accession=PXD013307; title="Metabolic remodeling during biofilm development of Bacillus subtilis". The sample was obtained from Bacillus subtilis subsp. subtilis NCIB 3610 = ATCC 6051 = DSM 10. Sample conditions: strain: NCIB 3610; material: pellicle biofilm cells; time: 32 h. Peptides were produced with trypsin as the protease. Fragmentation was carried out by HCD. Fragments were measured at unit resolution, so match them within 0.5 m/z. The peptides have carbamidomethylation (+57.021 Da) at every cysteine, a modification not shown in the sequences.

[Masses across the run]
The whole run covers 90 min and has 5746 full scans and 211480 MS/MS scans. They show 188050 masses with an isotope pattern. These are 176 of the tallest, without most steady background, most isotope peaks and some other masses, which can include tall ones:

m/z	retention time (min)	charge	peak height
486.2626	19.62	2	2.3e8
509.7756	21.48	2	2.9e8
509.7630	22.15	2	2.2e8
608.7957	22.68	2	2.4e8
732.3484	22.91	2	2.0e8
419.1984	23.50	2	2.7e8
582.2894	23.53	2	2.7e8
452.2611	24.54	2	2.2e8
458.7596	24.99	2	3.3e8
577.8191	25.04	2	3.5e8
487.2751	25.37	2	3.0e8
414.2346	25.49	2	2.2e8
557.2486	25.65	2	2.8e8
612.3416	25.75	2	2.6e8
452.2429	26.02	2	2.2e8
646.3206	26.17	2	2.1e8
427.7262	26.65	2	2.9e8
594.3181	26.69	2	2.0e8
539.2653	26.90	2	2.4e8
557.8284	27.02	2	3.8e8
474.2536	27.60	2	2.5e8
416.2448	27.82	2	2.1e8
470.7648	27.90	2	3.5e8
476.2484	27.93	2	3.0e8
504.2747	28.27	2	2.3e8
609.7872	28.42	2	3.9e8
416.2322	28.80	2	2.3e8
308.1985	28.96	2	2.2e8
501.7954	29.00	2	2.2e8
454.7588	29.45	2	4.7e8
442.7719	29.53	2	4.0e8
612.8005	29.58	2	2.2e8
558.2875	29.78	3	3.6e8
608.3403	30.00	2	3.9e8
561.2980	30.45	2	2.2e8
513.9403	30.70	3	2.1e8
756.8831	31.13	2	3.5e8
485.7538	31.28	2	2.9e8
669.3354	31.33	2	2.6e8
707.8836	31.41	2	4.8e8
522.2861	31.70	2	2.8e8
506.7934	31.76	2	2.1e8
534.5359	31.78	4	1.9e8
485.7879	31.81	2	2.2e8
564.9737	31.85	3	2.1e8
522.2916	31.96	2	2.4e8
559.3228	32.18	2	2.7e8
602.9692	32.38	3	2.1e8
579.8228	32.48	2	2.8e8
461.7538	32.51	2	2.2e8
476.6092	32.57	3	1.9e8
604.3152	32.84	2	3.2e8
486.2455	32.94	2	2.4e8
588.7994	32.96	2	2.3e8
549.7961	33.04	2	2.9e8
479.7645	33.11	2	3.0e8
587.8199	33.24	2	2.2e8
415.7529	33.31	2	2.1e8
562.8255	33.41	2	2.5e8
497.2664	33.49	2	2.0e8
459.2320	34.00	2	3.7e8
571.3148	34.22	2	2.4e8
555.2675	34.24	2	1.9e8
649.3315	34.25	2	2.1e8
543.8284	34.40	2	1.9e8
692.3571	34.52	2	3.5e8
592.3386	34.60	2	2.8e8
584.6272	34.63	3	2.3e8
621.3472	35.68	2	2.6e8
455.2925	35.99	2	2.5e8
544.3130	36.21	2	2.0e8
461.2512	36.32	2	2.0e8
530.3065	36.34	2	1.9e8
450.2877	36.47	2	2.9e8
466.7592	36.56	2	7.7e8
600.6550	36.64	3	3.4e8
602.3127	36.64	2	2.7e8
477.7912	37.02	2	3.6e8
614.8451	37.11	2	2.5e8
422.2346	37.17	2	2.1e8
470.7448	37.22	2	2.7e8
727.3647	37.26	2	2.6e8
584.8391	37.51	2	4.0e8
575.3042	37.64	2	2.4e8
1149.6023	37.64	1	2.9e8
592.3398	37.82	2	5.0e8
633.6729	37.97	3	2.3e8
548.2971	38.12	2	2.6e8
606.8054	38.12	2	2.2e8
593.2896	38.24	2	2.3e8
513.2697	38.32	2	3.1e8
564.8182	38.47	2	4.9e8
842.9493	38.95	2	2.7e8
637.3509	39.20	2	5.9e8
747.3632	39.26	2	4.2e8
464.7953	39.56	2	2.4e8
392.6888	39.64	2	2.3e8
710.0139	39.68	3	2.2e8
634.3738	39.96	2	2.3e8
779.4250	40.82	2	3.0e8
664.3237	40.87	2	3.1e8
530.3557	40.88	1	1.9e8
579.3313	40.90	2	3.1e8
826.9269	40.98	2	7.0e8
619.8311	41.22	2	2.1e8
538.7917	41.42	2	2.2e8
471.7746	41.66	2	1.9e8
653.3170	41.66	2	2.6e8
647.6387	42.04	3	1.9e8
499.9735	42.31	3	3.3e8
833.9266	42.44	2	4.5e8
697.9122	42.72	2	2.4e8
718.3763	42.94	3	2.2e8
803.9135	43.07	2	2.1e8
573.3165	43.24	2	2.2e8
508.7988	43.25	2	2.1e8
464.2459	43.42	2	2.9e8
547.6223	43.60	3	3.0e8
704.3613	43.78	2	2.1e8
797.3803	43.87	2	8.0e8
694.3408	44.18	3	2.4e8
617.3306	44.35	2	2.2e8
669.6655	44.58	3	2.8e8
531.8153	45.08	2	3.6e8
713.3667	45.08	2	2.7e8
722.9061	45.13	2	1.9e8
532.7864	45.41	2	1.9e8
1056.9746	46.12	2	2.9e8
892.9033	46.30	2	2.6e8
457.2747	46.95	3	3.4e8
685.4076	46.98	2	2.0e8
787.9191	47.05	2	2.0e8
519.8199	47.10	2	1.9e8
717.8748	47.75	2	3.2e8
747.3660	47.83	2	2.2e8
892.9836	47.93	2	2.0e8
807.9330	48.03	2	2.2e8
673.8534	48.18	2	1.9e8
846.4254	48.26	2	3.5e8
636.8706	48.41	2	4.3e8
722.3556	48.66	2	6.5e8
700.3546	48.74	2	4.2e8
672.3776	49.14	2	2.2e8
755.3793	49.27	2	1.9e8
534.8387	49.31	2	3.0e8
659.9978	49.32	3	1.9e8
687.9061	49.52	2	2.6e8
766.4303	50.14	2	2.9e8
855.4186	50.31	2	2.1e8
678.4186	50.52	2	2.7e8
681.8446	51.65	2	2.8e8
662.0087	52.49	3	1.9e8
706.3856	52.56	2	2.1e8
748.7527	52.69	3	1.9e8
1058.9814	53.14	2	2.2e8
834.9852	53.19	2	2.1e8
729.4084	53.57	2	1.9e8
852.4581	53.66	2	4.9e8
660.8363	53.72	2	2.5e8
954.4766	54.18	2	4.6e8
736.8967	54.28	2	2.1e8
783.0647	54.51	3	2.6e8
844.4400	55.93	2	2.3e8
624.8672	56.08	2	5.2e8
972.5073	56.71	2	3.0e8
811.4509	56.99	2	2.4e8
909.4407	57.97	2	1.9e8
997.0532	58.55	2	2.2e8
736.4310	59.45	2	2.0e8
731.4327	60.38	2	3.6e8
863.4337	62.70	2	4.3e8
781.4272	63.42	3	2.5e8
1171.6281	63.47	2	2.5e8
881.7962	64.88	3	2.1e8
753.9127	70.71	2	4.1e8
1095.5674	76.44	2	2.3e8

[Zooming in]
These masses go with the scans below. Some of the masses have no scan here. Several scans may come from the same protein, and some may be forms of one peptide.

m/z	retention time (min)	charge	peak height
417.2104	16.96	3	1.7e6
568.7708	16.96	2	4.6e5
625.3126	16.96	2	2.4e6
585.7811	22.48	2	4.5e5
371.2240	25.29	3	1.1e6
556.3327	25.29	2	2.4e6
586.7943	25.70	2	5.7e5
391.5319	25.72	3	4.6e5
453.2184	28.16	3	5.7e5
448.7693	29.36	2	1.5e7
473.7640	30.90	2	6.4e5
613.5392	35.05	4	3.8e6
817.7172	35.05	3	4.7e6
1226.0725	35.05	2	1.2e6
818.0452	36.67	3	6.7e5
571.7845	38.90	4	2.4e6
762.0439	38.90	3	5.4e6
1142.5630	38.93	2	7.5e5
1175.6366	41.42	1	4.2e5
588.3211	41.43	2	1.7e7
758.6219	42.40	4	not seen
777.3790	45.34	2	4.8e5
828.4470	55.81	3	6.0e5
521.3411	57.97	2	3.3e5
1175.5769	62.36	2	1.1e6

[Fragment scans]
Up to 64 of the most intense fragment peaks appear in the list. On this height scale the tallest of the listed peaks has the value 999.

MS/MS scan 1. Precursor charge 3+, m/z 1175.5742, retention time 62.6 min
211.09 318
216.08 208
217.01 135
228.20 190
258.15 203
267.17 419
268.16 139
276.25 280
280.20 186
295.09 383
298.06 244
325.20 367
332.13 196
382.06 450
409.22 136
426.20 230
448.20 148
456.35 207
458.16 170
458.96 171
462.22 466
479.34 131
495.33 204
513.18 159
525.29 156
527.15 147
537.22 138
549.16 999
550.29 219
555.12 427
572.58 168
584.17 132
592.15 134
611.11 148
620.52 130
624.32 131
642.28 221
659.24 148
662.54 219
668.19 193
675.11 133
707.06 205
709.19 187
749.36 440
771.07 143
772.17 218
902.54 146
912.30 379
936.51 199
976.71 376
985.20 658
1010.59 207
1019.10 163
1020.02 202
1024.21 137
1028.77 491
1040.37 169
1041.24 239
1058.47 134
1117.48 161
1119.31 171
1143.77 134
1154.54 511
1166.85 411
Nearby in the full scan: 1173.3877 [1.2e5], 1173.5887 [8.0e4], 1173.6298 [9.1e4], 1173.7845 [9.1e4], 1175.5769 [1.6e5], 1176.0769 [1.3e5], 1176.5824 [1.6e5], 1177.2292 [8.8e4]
Fragment matches: -
ID: unidentified

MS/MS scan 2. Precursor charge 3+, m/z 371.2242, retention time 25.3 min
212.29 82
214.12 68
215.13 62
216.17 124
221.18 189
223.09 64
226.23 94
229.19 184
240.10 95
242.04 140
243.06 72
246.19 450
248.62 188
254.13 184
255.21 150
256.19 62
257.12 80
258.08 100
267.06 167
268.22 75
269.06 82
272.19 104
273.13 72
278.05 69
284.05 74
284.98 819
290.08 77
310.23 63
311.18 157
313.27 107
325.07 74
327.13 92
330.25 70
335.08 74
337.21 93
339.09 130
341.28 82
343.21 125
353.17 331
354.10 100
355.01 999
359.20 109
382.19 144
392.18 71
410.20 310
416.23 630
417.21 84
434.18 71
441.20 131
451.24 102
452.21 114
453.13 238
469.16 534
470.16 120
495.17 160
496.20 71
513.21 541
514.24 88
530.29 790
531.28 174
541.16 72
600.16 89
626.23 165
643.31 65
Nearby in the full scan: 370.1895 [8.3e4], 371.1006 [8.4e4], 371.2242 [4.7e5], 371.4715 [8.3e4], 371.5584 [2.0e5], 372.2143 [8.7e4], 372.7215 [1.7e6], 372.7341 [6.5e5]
Fragment matches: 216.17 b(2); 246.19 y(2); 353.17 b(4)-NH3; 354.10 b(4)-NH3 13C; 359.20 y(3); 416.23 y(4); 417.21 y(4) 13C; 469.16 b(5) or b(10)^2+; 513.21 y(10)^2+; 530.29 y(5); 531.28 y(5) 13C; 643.31 y(6)
ID: SKGPVINGLAR
Match probability: 99%

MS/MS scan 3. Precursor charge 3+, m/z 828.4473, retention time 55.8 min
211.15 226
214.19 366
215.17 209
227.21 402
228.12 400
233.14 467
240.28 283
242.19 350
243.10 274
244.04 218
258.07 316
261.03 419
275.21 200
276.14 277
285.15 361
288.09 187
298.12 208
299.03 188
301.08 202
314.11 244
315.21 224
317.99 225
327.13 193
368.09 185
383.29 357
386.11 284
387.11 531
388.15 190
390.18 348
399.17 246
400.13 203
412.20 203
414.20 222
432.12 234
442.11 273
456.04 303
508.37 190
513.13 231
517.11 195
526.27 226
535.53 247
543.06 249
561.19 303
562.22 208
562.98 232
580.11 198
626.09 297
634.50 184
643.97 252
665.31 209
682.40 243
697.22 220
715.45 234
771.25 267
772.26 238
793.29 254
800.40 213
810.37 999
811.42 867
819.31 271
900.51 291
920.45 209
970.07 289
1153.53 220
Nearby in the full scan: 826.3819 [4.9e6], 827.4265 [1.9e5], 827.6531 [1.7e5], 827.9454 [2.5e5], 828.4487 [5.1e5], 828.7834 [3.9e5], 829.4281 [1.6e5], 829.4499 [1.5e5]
Fragment matches: 211.15 b(2)-NH3; 275.21 y(2); 285.15 b(3); 317.99 y(5)^2+; 414.20 b(4)-H2O; 432.12 b(4); 535.53 y(4); 626.09 y(12)^2+; 634.50 y(5); 682.40 y(13)^2+; 920.45 y(9); 970.07 y(18)^2+
ID: LNGFIFQNVSLSENGAASVFIKK
Match probability: 99%

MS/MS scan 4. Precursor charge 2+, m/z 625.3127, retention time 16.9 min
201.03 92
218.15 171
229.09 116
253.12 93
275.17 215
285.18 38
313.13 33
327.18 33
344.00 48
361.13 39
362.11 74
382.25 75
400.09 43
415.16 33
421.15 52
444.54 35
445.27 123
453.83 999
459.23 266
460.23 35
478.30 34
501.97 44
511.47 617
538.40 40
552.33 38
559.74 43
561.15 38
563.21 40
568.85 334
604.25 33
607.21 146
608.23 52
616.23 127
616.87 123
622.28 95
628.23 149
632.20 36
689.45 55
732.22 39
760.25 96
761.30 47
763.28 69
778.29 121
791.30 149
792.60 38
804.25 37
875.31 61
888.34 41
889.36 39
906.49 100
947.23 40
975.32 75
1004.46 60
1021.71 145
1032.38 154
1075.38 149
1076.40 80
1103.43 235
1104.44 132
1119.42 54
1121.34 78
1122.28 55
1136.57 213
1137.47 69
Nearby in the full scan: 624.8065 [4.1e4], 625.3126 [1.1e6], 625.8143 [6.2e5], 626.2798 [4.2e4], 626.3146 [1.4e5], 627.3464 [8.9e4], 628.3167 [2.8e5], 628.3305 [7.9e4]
Fragment matches: 201.03 a(2) or y(2)-NH3; 218.15 y(2); 229.09 b(2); 275.17 y(3); 362.11 y(4); 453.83 y(8)^2+; 459.23 y(5); 460.23 y(5) 13C; 511.47 y(9)^2+; 568.85 y(10)^2+; 604.25 y(6)-H2O; 616.23 precursor-H2O^2+; 622.28 y(6); 628.23 b(5); 778.29 y(7); 791.30 b(6); 888.34 b(7); 906.49 y(8); 975.32 b(8); 1032.38 b(9); 1103.43 b(10); 1104.44 b(10) 13C; 1119.42 y(10)-NH3; 1136.57 y(10); 1137.47 y(10) 13C
ID: IDDQRYPSGAK
Match probability: 99%

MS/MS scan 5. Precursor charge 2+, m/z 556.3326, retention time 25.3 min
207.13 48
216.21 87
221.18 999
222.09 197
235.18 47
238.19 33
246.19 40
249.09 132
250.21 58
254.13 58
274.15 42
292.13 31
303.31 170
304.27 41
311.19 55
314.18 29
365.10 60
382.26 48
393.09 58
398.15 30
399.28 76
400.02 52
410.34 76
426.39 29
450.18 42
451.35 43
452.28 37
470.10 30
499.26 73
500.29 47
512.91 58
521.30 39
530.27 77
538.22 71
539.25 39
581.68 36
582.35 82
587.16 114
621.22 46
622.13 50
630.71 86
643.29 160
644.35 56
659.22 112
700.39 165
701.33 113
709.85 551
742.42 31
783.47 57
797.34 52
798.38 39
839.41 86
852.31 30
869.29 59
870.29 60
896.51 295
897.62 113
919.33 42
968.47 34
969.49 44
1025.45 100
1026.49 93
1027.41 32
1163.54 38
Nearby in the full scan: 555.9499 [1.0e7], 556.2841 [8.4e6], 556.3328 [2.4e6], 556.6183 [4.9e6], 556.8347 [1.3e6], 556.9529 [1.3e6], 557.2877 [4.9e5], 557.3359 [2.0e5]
Same neutral mass as scan 2, at another charge and at about the same time. The peaks in common include that scan's b(2), y(2), y(5), y(6) and y(10)^2+.
Fragment matches: 216.21 b(2); 246.19 y(2); 398.15 y(4)-H2O; 399.28 y(4)-NH3; 512.91 y(10)^2+; 530.27 y(5); 582.35 b(6); 643.29 y(6); 644.35 y(6) 13C; 742.42 y(7); 839.41 y(8); 896.51 y(9); 897.62 y(9) 13C
ID: SKGPVINGLAR
Match probability: 99%

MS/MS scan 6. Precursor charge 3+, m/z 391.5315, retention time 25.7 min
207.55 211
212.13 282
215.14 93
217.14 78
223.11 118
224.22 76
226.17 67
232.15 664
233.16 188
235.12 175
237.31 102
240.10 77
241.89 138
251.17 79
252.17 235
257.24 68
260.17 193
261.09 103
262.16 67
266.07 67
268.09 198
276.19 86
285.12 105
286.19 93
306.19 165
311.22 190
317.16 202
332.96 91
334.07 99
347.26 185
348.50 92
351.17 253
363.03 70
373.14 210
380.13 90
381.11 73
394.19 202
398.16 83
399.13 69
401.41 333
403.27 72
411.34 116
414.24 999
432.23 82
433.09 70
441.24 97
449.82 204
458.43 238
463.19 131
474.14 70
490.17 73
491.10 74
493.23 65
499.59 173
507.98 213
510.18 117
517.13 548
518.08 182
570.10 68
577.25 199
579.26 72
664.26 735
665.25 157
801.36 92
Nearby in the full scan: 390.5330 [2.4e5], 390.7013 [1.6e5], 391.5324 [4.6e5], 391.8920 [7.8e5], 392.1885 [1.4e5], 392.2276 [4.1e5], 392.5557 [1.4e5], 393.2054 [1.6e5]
Fragment matches: 232.15 y(2); 240.10 b(3)-H2O; 347.26 y(3); 401.41 y(7)^2+; 458.43 y(8)^2+; 507.98 y(9)^2+; 517.13 y(5); 518.08 y(5) 13C; 664.26 y(6); 665.25 y(6) 13C; 801.36 y(7)
ID: GTVNHFGLDGR
Match probability: 99%

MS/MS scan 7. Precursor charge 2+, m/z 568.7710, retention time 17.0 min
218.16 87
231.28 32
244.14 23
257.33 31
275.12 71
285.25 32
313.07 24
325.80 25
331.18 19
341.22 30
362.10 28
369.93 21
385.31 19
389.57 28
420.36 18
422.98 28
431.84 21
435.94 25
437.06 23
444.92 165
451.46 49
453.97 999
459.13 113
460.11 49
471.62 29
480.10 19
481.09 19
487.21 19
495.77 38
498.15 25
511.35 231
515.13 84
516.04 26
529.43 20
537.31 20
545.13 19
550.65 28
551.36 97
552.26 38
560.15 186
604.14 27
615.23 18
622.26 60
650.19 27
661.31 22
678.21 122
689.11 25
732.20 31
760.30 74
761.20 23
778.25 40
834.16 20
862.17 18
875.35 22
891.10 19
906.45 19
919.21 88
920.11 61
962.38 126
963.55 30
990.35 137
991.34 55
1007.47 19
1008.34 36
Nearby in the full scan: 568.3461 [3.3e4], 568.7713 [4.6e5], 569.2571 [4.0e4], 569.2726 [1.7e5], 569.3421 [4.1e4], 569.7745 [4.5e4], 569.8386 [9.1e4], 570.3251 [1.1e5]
Against scan 4, the neutral mass is about 113.08 Da lighter. The two peak together, so the shorter may have broken off the longer in the ion source. Recurring here: that scan's y(2), y(3), y(4), y(5), y(6), y(7), y(8)^2+ and y(9)^2+. Shifted by that mass: scan 4's b(5) to 515.13 (b(4) here), b(6) to 678.21 (b(5) here), b(9) to 919.21 (b(8) here), b(10) to 990.35 (b(9) here).
Fragment matches: 218.16 y(2); 275.12 y(3); 362.10 y(4); 444.92 y(8)-H2O^2+; 453.97 y(8)^2+; 459.13 y(5); 498.15 b(4)-NH3; 511.35 y(9)^2+; 515.13 b(4); 516.04 b(4) 13C; 622.26 y(6); 650.19 a(5); 678.21 b(5); 760.30 y(7)-H2O; 761.20 y(7)-H2O 13C; 778.25 y(7); 919.21 b(8); 920.11 b(8) 13C; 962.38 a(9); 990.35 b(9); 991.34 b(9) 13C
ID: DDQRYPSGAK
Match probability: 99%

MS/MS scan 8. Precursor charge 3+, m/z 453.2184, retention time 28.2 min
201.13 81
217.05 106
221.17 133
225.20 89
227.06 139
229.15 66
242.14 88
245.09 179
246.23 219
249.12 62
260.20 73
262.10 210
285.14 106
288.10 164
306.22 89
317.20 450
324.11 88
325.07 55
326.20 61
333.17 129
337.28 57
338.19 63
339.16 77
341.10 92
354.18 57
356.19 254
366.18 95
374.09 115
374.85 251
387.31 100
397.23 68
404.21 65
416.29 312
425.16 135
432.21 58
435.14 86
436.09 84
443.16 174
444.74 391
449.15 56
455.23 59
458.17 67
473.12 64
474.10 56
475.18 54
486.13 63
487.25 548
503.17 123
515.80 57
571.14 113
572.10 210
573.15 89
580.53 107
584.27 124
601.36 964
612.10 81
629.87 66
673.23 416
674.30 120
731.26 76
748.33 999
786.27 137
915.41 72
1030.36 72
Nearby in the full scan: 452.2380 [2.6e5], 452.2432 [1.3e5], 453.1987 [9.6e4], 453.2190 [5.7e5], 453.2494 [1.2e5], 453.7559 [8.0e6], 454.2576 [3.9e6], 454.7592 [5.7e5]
Fragment matches: 225.20 y(5)^3+; 288.10 y(2)-H2O; 337.28 y(5)^2+; 387.31 y(9)^3+; 425.16 b(4)-H2O or y(3)-H2O; 443.16 y(3); 515.80 y(8)^2+; 571.14 y(9)-H2O^2+; 572.10 y(4) or b(5); 580.53 y(9)^2+; 629.87 y(10)^2+; 673.23 y(5); 674.30 y(5) 13C; 786.27 y(6) or b(7); 1030.36 y(8)
ID: VVEDEITEHMR
Match probability: 90%

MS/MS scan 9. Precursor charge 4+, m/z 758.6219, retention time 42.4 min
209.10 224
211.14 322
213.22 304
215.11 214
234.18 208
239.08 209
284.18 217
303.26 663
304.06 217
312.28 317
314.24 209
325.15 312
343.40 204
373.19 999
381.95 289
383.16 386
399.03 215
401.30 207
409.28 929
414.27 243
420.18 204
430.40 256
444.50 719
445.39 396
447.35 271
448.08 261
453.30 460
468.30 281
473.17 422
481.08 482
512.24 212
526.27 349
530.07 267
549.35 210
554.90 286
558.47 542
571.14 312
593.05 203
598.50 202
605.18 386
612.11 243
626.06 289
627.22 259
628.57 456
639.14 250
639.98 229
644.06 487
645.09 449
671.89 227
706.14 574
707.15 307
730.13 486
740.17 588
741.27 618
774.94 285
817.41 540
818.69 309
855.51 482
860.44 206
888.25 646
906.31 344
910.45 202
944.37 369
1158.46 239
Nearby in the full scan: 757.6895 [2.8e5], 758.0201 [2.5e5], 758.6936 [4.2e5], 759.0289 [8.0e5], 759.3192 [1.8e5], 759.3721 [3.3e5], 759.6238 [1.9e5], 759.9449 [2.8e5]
Fragment matches: 209.10 a(2); 303.26 b(5)^2+; 373.19 y(3); 409.28 b(7)^2+; 526.27 b(9)^2+; 554.90 b(10)^2+; 598.50 b(11)^2+; 605.18 b(5); 774.94 y(13)^2+; 817.41 b(7); 860.44 a(8); 888.25 b(8)
ID: HVRPDPDAYGSQCGLTEILRETYPEK
Match probability: 90%

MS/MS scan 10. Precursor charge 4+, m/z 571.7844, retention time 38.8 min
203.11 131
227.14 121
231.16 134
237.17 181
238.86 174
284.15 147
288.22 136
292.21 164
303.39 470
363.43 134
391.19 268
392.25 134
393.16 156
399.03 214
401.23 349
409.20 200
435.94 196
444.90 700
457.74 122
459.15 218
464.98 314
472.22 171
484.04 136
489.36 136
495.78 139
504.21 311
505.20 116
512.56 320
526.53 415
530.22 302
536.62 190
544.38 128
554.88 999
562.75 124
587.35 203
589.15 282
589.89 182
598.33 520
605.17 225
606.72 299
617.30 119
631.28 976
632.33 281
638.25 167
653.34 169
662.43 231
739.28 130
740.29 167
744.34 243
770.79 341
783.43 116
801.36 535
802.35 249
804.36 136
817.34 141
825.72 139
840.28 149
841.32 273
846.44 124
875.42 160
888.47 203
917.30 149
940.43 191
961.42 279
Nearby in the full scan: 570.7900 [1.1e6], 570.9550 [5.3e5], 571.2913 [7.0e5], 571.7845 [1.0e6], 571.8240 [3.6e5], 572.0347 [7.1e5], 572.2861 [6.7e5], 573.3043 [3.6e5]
Against scan 9, this peptide measures about 747.35 Da lighter. Recurring here: that scan's b(5), b(5)^2+, b(7), b(7)^2+, b(10)^2+ and b(11)^2+.
Fragment matches: 288.22 y(2); 303.39 b(5)^2+; 393.16 b(3); 401.23 y(3); 409.20 b(7)^2+; 444.90 b(8)^2+; 472.22 b(4)-H2O; 530.22 y(4); 554.88 b(10)^2+; 589.15 b(11)-H2O^2+ or y(10)^2+; 598.33 b(11)^2+; 605.17 b(5); 617.30 y(11)^2+; 631.28 y(5); 632.33 y(5) 13C; 653.34 b(12)-H2O^2+; 662.43 b(12)^2+; 744.34 y(6); 770.79 b(14)^2+; 801.36 y(7); 802.35 y(7) 13C; 817.34 b(7); 840.28 y(15)^2+; 961.42 y(8)
ID: HVRPDPDAYGSQCGLTEILR
Match probability: 99%

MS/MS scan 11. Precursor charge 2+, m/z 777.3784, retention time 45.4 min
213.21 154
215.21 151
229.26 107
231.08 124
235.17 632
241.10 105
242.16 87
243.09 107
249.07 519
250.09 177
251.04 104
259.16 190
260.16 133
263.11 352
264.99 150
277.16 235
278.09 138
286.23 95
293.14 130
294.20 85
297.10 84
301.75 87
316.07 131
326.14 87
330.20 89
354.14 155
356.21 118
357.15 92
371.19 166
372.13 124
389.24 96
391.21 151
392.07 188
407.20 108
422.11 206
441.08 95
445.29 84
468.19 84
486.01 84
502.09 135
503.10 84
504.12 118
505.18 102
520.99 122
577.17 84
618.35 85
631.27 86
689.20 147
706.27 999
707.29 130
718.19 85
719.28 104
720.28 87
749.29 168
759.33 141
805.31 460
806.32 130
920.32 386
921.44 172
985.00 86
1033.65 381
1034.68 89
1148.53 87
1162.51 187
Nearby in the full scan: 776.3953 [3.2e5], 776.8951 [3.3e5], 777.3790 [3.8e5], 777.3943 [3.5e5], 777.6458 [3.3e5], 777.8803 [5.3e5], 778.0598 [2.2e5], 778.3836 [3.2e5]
Fragment matches: 235.17 a(2); 263.11 b(2); 391.21 y(3); 392.07 b(3); 706.27 y(6); 707.29 y(6) 13C; 749.29 b(6); 805.31 y(7); 806.32 y(7) 13C; 920.32 y(8); 921.44 y(8) 13C; 1033.65 y(9); 1034.68 y(9) 13C; 1162.51 y(10)
ID: VYEELDVPAFTDR
Match probability: 99%

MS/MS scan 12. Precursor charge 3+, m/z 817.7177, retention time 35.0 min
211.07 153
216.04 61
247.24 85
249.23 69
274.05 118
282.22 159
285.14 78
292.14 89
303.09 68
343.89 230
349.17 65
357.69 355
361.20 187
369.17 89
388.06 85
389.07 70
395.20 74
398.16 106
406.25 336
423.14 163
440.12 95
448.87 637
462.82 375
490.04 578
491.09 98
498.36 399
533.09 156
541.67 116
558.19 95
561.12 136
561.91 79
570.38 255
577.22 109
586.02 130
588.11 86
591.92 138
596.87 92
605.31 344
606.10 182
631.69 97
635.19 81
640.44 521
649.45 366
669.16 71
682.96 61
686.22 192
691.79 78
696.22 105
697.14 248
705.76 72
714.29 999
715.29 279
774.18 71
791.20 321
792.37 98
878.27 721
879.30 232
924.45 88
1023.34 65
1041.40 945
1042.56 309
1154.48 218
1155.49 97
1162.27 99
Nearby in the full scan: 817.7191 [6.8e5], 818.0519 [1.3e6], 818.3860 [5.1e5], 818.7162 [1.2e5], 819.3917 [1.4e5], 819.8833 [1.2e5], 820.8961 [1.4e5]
Fragment matches: 274.05 b(2)-H2O; 292.14 b(2); 303.09 y(5)^2+; 357.69 b(7)^2+; 361.20 y(3); 406.25 b(3) or b(8)^2+; 462.82 b(9)^2+; 490.04 y(4); 491.09 y(4) 13C; 498.36 b(10)^2+; 541.67 b(11)^2+; 570.38 b(12)^2+; 577.22 b(6); 588.11 y(5)-NH3; 596.87 b(13)-H2O^2+; 605.31 y(5); 640.44 b(14)-H2O^2+; 649.45 b(14)^2+; 682.96 y(20)^3+; 696.22 b(7)-H2O; 705.76 b(15)^2+; 714.29 b(7); 715.29 b(7) 13C; 774.18 y(6)-NH3; 791.20 y(6); 792.37 y(6) 13C; 878.27 y(7); 879.30 y(7) 13C; 924.45 b(9); 1041.40 y(8); 1042.56 y(8) 13C; 1154.48 y(9); 1155.49 y(9) 13C; 1162.27 y(22)^2+
ID: KYNGGGHPLASGASIYSWDEADR
Match probability: 99%

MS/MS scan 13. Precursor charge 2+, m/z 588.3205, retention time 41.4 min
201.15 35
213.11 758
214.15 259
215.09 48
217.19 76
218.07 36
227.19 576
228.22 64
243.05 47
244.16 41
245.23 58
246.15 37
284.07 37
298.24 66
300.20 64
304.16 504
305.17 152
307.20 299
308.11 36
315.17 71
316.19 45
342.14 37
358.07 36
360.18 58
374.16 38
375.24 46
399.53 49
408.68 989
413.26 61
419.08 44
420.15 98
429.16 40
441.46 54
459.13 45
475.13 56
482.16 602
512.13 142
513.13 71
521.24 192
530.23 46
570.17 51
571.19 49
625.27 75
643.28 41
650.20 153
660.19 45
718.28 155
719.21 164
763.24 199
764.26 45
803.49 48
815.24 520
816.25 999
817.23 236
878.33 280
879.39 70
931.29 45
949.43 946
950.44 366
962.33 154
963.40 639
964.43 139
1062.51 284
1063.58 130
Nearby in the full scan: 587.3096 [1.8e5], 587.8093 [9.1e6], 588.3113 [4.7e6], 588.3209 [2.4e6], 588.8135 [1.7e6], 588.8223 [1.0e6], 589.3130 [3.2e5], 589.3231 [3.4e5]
Fragment matches: 227.19 b(2); 298.24 b(3); 307.20 y(2); 413.26 b(4); 420.15 y(3); 521.24 y(4); 650.20 y(5); 763.24 y(6); 764.26 y(6) 13C; 878.33 y(7); 879.39 y(7) 13C; 949.43 y(8); 950.44 y(8) 13C; 1062.51 y(9); 1063.58 y(9) 13C
ID: ILADLETLCK
Match probability: 99%

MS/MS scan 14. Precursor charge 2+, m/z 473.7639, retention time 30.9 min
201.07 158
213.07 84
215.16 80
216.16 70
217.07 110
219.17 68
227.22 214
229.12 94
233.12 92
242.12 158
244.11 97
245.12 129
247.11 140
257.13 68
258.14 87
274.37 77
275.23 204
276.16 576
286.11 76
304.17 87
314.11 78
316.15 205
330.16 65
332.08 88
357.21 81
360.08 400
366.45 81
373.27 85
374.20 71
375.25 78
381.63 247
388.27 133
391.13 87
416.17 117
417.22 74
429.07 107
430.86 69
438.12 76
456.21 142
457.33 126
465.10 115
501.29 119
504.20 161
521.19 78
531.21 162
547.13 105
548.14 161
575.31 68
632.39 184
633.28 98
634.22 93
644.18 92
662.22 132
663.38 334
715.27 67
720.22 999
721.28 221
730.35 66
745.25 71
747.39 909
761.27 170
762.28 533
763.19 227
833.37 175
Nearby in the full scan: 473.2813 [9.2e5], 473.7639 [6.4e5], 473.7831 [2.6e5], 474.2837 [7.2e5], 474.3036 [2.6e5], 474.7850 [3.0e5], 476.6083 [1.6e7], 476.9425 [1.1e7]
Fragment matches: 227.22 b(2); 258.14 y(2)-H2O; 276.16 y(2); 286.11 a(3); 314.11 b(3); 391.13 y(3); 504.20 y(4); 720.22 y(6); 721.28 y(6) 13C; 833.37 y(7)
ID: LLSELDTR
Match probability: 95%

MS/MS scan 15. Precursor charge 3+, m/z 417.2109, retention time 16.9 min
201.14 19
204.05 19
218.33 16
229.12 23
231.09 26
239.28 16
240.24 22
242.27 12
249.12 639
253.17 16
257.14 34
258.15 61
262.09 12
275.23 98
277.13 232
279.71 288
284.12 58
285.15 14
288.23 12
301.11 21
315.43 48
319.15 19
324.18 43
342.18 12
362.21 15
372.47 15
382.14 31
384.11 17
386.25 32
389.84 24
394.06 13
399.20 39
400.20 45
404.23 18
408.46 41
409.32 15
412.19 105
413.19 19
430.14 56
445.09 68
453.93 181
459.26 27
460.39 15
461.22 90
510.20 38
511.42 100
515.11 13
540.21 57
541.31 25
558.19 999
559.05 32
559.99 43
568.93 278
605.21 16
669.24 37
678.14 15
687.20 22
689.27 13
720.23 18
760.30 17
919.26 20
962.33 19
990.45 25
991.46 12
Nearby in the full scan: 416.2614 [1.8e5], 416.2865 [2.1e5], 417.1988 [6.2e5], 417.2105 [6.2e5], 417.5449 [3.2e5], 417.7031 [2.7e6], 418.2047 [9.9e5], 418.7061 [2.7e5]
Same neutral mass as scan 4, in a different charge state and at about the same time. Recurring here: scan 4's b(2), y(3), y(5), y(8)^2+, y(9)^2+ and y(10)^2+.
Fragment matches: 229.12 b(2); 257.14 y(3)-H2O; 258.15 y(3)-NH3; 275.23 y(3); 389.84 y(7)^2+; 453.93 y(8)^2+; 459.26 y(5); 511.42 y(9)^2+; 568.93 y(10)^2+
ID: IDDQRYPSGAK
Match probability: 99%

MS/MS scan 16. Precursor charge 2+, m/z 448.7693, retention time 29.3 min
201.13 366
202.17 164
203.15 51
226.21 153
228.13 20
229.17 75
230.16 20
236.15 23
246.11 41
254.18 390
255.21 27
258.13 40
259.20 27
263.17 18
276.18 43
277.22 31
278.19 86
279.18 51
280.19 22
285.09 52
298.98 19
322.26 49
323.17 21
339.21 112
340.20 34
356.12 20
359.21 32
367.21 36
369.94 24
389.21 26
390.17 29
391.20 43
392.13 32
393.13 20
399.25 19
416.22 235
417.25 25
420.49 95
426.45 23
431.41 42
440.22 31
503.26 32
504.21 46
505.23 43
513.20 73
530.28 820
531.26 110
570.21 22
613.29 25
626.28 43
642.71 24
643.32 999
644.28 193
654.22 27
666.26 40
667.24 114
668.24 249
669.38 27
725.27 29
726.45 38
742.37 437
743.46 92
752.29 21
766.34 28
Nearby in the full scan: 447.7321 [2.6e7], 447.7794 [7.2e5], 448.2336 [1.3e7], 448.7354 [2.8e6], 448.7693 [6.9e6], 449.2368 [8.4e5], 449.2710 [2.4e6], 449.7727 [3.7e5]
Against scan 5, the neutral mass is about 215.13 Da lighter. Shared peaks include that scan's y(2), y(5), y(6) and y(7). Shifted by that mass: that scan's b(6) to 367.21 (b(4) here).
Fragment matches: 226.21 a(3); 228.13 y(2)-H2O; 236.15 b(3)-H2O; 246.11 y(2); 254.18 b(3); 339.21 a(4); 359.21 y(3); 367.21 b(4); 399.25 y(4)-NH3; 416.22 y(4); 417.25 y(4) 13C; 420.49 y(8)^2+; 513.20 y(5)-NH3; 530.28 y(5); 531.26 y(5) 13C; 643.32 y(6); 644.28 y(6) 13C; 742.37 y(7); 743.46 y(7) 13C
ID: GPVINGLAR
Match probability: 99%

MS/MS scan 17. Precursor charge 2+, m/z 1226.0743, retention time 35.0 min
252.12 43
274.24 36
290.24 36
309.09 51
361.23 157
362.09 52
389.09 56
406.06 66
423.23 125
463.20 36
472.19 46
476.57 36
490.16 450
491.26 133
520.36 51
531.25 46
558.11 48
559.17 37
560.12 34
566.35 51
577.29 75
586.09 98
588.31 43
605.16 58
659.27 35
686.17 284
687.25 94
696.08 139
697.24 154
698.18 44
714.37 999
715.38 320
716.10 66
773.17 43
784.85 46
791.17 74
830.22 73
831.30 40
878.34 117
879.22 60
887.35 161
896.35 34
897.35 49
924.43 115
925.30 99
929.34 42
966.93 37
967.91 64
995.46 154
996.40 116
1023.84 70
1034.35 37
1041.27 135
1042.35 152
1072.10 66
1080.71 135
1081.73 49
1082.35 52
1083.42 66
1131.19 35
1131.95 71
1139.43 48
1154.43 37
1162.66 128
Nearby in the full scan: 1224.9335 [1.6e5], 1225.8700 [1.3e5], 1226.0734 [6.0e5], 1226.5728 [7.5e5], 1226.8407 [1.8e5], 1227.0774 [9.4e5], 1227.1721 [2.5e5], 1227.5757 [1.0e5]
The same neutral mass as scan 12, in a different charge state and at about the same time. Shared peaks include scan 12's b(9), y(3), y(4), y(5), y(6), y(7), y(8) and y(9).
Fragment matches: 274.24 b(2)-H2O; 290.24 y(2); 361.23 y(3); 362.09 y(3) 13C; 389.09 b(3)-NH3; 463.20 b(4); 472.19 y(4)-H2O; 490.16 y(4); 491.26 y(4) 13C; 520.36 b(5); 577.29 b(6); 605.16 y(5); 697.24 b(7)-NH3; 698.18 b(7)-NH3 13C; 714.37 b(7); 715.38 b(7) 13C; 791.17 y(6); 878.34 y(7); 879.22 y(7) 13C; 896.35 a(9); 924.43 b(9); 995.46 b(10); 996.40 b(10) 13C; 1041.27 y(8); 1080.71 y(21)^2+; 1154.43 y(9)
ID: KYNGGGHPLASGASIYSWDEADR
Match probability: 99%

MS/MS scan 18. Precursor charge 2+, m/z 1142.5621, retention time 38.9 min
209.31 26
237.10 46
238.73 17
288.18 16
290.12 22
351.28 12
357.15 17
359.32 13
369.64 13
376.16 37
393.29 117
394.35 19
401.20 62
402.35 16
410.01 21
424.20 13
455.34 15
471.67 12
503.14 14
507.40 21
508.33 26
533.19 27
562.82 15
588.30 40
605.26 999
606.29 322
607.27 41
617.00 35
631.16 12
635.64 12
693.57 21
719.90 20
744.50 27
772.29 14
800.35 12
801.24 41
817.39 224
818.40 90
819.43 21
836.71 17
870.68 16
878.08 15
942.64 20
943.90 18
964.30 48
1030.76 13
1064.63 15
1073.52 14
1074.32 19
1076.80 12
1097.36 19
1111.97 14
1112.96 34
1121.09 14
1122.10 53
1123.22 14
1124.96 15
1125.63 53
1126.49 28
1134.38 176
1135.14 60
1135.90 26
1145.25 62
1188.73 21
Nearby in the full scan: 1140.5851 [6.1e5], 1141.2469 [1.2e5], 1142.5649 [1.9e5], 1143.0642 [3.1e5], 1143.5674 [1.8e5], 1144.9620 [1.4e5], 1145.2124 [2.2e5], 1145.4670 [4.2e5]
The same neutral mass as scan 10, in a different charge state and at about the same time. The peaks in common include scan 10's b(3), b(5), b(7), y(3) and y(6).
Fragment matches: 237.10 b(2); 376.16 b(3)-NH3; 393.29 b(3); 394.35 b(3) 13C; 401.20 y(3); 402.35 y(3) 13C; 588.30 b(5)-NH3; 605.26 b(5); 606.29 b(5) 13C; 744.50 y(6); 817.39 b(7); 818.40 b(7) 13C; 1134.38 precursor-NH3^2+
ID: HVRPDPDAYGSQCGLTEILR
Match probability: 99%

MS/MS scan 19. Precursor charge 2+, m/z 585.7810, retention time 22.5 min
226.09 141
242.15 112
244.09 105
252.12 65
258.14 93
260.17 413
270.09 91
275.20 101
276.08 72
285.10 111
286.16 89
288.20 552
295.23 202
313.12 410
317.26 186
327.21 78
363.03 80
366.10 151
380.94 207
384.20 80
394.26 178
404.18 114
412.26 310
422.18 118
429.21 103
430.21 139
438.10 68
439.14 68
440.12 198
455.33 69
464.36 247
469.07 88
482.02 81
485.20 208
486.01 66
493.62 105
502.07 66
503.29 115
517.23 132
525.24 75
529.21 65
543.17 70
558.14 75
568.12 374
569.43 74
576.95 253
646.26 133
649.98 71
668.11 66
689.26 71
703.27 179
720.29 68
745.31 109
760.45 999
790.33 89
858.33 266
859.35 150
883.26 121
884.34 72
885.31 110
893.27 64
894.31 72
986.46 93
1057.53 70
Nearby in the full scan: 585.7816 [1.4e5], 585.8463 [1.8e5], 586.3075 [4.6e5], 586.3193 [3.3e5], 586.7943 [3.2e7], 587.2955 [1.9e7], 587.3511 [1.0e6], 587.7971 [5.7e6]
Fragment matches: 226.09 b(2)-H2O; 242.15 y(2)-H2O; 244.09 b(2); 252.12 y(4)^2+; 260.17 y(2); 363.03 b(3)-H2O; 380.94 b(3); 455.33 y(7)-H2O^2+; 464.36 y(7)^2+ or b(4)-H2O; 482.02 b(4); 485.20 y(4)-H2O; 486.01 y(4)-H2O 13C; 503.29 y(4); 576.95 precursor-H2O^2+; 668.11 b(5); 689.26 y(5); 790.33 y(6); 893.27 b(7)-H2O; 894.31 b(7)-NH3
ID: ENHTWQDIK
Match probability: 99%

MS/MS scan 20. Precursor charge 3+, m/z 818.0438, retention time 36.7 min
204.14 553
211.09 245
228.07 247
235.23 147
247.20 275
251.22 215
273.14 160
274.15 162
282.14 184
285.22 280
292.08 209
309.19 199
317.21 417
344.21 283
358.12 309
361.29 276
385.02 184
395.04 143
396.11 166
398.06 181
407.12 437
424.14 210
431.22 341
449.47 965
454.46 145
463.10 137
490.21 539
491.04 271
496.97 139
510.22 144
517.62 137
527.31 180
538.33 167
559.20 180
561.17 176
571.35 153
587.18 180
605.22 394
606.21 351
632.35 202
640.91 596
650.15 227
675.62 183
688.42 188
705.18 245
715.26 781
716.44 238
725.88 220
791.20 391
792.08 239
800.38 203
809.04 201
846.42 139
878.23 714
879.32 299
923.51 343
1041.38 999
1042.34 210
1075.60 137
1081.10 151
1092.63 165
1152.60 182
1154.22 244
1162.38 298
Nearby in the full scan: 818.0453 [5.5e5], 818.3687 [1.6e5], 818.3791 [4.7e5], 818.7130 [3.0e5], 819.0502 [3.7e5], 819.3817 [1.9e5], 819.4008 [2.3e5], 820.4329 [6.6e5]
Compared with scan 17, this peptide measures about 0.98 Da heavier. Shared peaks include scan 17's y(4), y(5), y(6), y(7), y(8) and y(21)^2+.
Fragment matches: 204.14 b(3)^2+; 274.15 b(2)-H2O; 292.08 b(2); 358.12 b(7)^2+; 396.11 y(6)^2+; 407.12 b(3); 463.10 b(9)^2+; 490.21 y(4); 561.17 b(6)-NH3; 587.18 y(5)-H2O; 605.22 y(5); 640.91 b(14)-H2O^2+; 715.26 b(7); 716.44 b(7) 13C; 791.20 y(6); 792.08 y(6) 13C; 878.23 y(7); 879.32 y(7) 13C; 1041.38 y(8); 1042.34 y(8) 13C; 1081.10 y(21)^2+; 1162.38 y(22)^2+
ID: KYN(+0.98)GGGHPLASGASIYSWDEADR
Match probability: 95%

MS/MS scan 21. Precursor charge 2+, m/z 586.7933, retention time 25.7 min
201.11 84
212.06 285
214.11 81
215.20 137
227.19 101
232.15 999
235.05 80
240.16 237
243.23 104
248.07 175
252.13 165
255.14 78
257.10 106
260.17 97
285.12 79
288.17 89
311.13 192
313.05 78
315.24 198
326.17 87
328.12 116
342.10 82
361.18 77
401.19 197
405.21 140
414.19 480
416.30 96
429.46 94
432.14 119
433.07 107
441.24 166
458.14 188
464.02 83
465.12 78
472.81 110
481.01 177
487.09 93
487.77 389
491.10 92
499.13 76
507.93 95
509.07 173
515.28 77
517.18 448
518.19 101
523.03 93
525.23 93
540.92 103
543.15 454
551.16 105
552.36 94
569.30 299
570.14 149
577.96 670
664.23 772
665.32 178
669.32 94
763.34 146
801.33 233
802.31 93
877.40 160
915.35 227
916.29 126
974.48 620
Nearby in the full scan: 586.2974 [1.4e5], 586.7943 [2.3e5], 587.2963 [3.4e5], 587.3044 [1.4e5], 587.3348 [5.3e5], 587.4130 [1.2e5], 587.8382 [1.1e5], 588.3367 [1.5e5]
Same neutral mass as scan 6, at another charge and at about the same time. The peaks in common include scan 6's y(2), y(5), y(6), y(7), y(7)^2+ and y(8)^2+.
Fragment matches: 214.11 y(2)-H2O; 232.15 y(2); 255.14 b(5)^2+; 401.19 y(7)^2+; 458.14 y(8)^2+; 509.07 b(5); 517.18 y(5); 518.19 y(5) 13C; 577.96 precursor-H2O^2+; 664.23 y(6); 665.32 y(6) 13C; 801.33 y(7); 802.31 y(7) 13C; 915.35 y(8); 916.29 y(8) 13C
ID: GTVNHFGLDGR
Match probability: 99%

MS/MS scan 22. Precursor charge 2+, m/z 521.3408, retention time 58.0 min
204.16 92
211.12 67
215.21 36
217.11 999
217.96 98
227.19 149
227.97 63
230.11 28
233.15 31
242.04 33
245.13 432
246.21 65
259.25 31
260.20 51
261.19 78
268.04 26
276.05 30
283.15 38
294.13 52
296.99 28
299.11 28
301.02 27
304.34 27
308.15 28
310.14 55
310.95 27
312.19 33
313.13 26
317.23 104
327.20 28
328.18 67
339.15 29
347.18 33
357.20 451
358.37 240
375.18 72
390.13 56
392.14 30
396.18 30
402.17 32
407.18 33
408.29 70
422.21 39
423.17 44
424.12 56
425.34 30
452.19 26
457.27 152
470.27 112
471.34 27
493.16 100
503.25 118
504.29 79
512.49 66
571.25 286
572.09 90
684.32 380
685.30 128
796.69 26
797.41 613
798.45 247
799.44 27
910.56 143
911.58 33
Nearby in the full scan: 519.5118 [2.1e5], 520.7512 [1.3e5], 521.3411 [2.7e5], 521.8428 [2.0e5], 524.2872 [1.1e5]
Fragment matches: 217.11 a(2); 245.13 b(2); 260.20 y(2); 339.15 y(3)-H2O; 357.20 y(3); 452.19 y(4)-H2O; 470.27 y(4); 571.25 y(5); 572.09 y(5) 13C; 684.32 y(6); 797.41 y(7); 798.45 y(7) 13C; 910.56 y(8); 911.58 y(8) 13C
ID: MLLITLPIK
Match probability: 99%

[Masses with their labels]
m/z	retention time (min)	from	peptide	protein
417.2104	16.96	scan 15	IDDQRYPSGAK	nrnA
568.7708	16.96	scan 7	DDQRYPSGAK	nrnA
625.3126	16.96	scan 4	IDDQRYPSGAK	nrnA
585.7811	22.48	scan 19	ENHTWQDIK	kbl
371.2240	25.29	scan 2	SKGPVINGLAR	nrnA
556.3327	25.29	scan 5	SKGPVINGLAR	nrnA
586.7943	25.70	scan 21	GTVNHFGLDGR	kbl
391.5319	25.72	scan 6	GTVNHFGLDGR	kbl
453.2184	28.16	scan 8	VVEDEITEHMR	mtaB
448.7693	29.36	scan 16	GPVINGLAR	nrnA
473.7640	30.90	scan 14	LLSELDTR	mtaB
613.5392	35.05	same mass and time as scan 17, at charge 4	KYNGGGHPLASGASIYSWDEADR	nrnA
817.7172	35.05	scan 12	KYNGGGHPLASGASIYSWDEADR	nrnA
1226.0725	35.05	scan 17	KYNGGGHPLASGASIYSWDEADR	nrnA
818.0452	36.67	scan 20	KYN(+0.98)GGGHPLASGASIYSWDEADR	nrnA
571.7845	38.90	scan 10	HVRPDPDAYGSQCGLTEILR	nrnA
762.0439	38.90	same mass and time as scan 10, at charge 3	HVRPDPDAYGSQCGLTEILR	nrnA
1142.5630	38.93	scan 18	HVRPDPDAYGSQCGLTEILR	nrnA
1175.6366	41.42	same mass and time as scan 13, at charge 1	ILADLETLCK	nrnA
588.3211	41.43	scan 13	ILADLETLCK	nrnA
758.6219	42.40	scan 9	HVRPDPDAYGSQCGLTEILRETYPEK	nrnA
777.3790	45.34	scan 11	VYEELDVPAFTDR	mtaB
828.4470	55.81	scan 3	LNGFIFQNVSLSENGAASVFIKK	nrnA
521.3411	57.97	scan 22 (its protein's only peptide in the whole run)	MLLITLPIK	albD (rests on one peptide)
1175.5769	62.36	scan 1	not assigned	-

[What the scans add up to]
- Scans 2, 3, 4, 5, 7, 9, 10, 12, 13, 15, 16, 17, 18 and 20: 9 peptides of Bifunctional oligoribonuclease and PAP phosphatase NrnA (nrnA, O34600). These scans cover residues 20-45, 87-97, 200-222 and 267-310 of its 313 residues.
- Scans 6, 19 and 21: 2 peptides of 8-amino-7-oxononanoate synthase 1 (kbl, O31777). These scans cover residues 17-25 and 220-230 of its 392 residues.
- Scans 8, 11 and 14: 3 peptides of Threonylcarbamoyladenosine tRNA methylthiotransferase MtaB (mtaB, P54462). These scans cover residues 130-142, 214-221 and 438-448 of its 451 residues.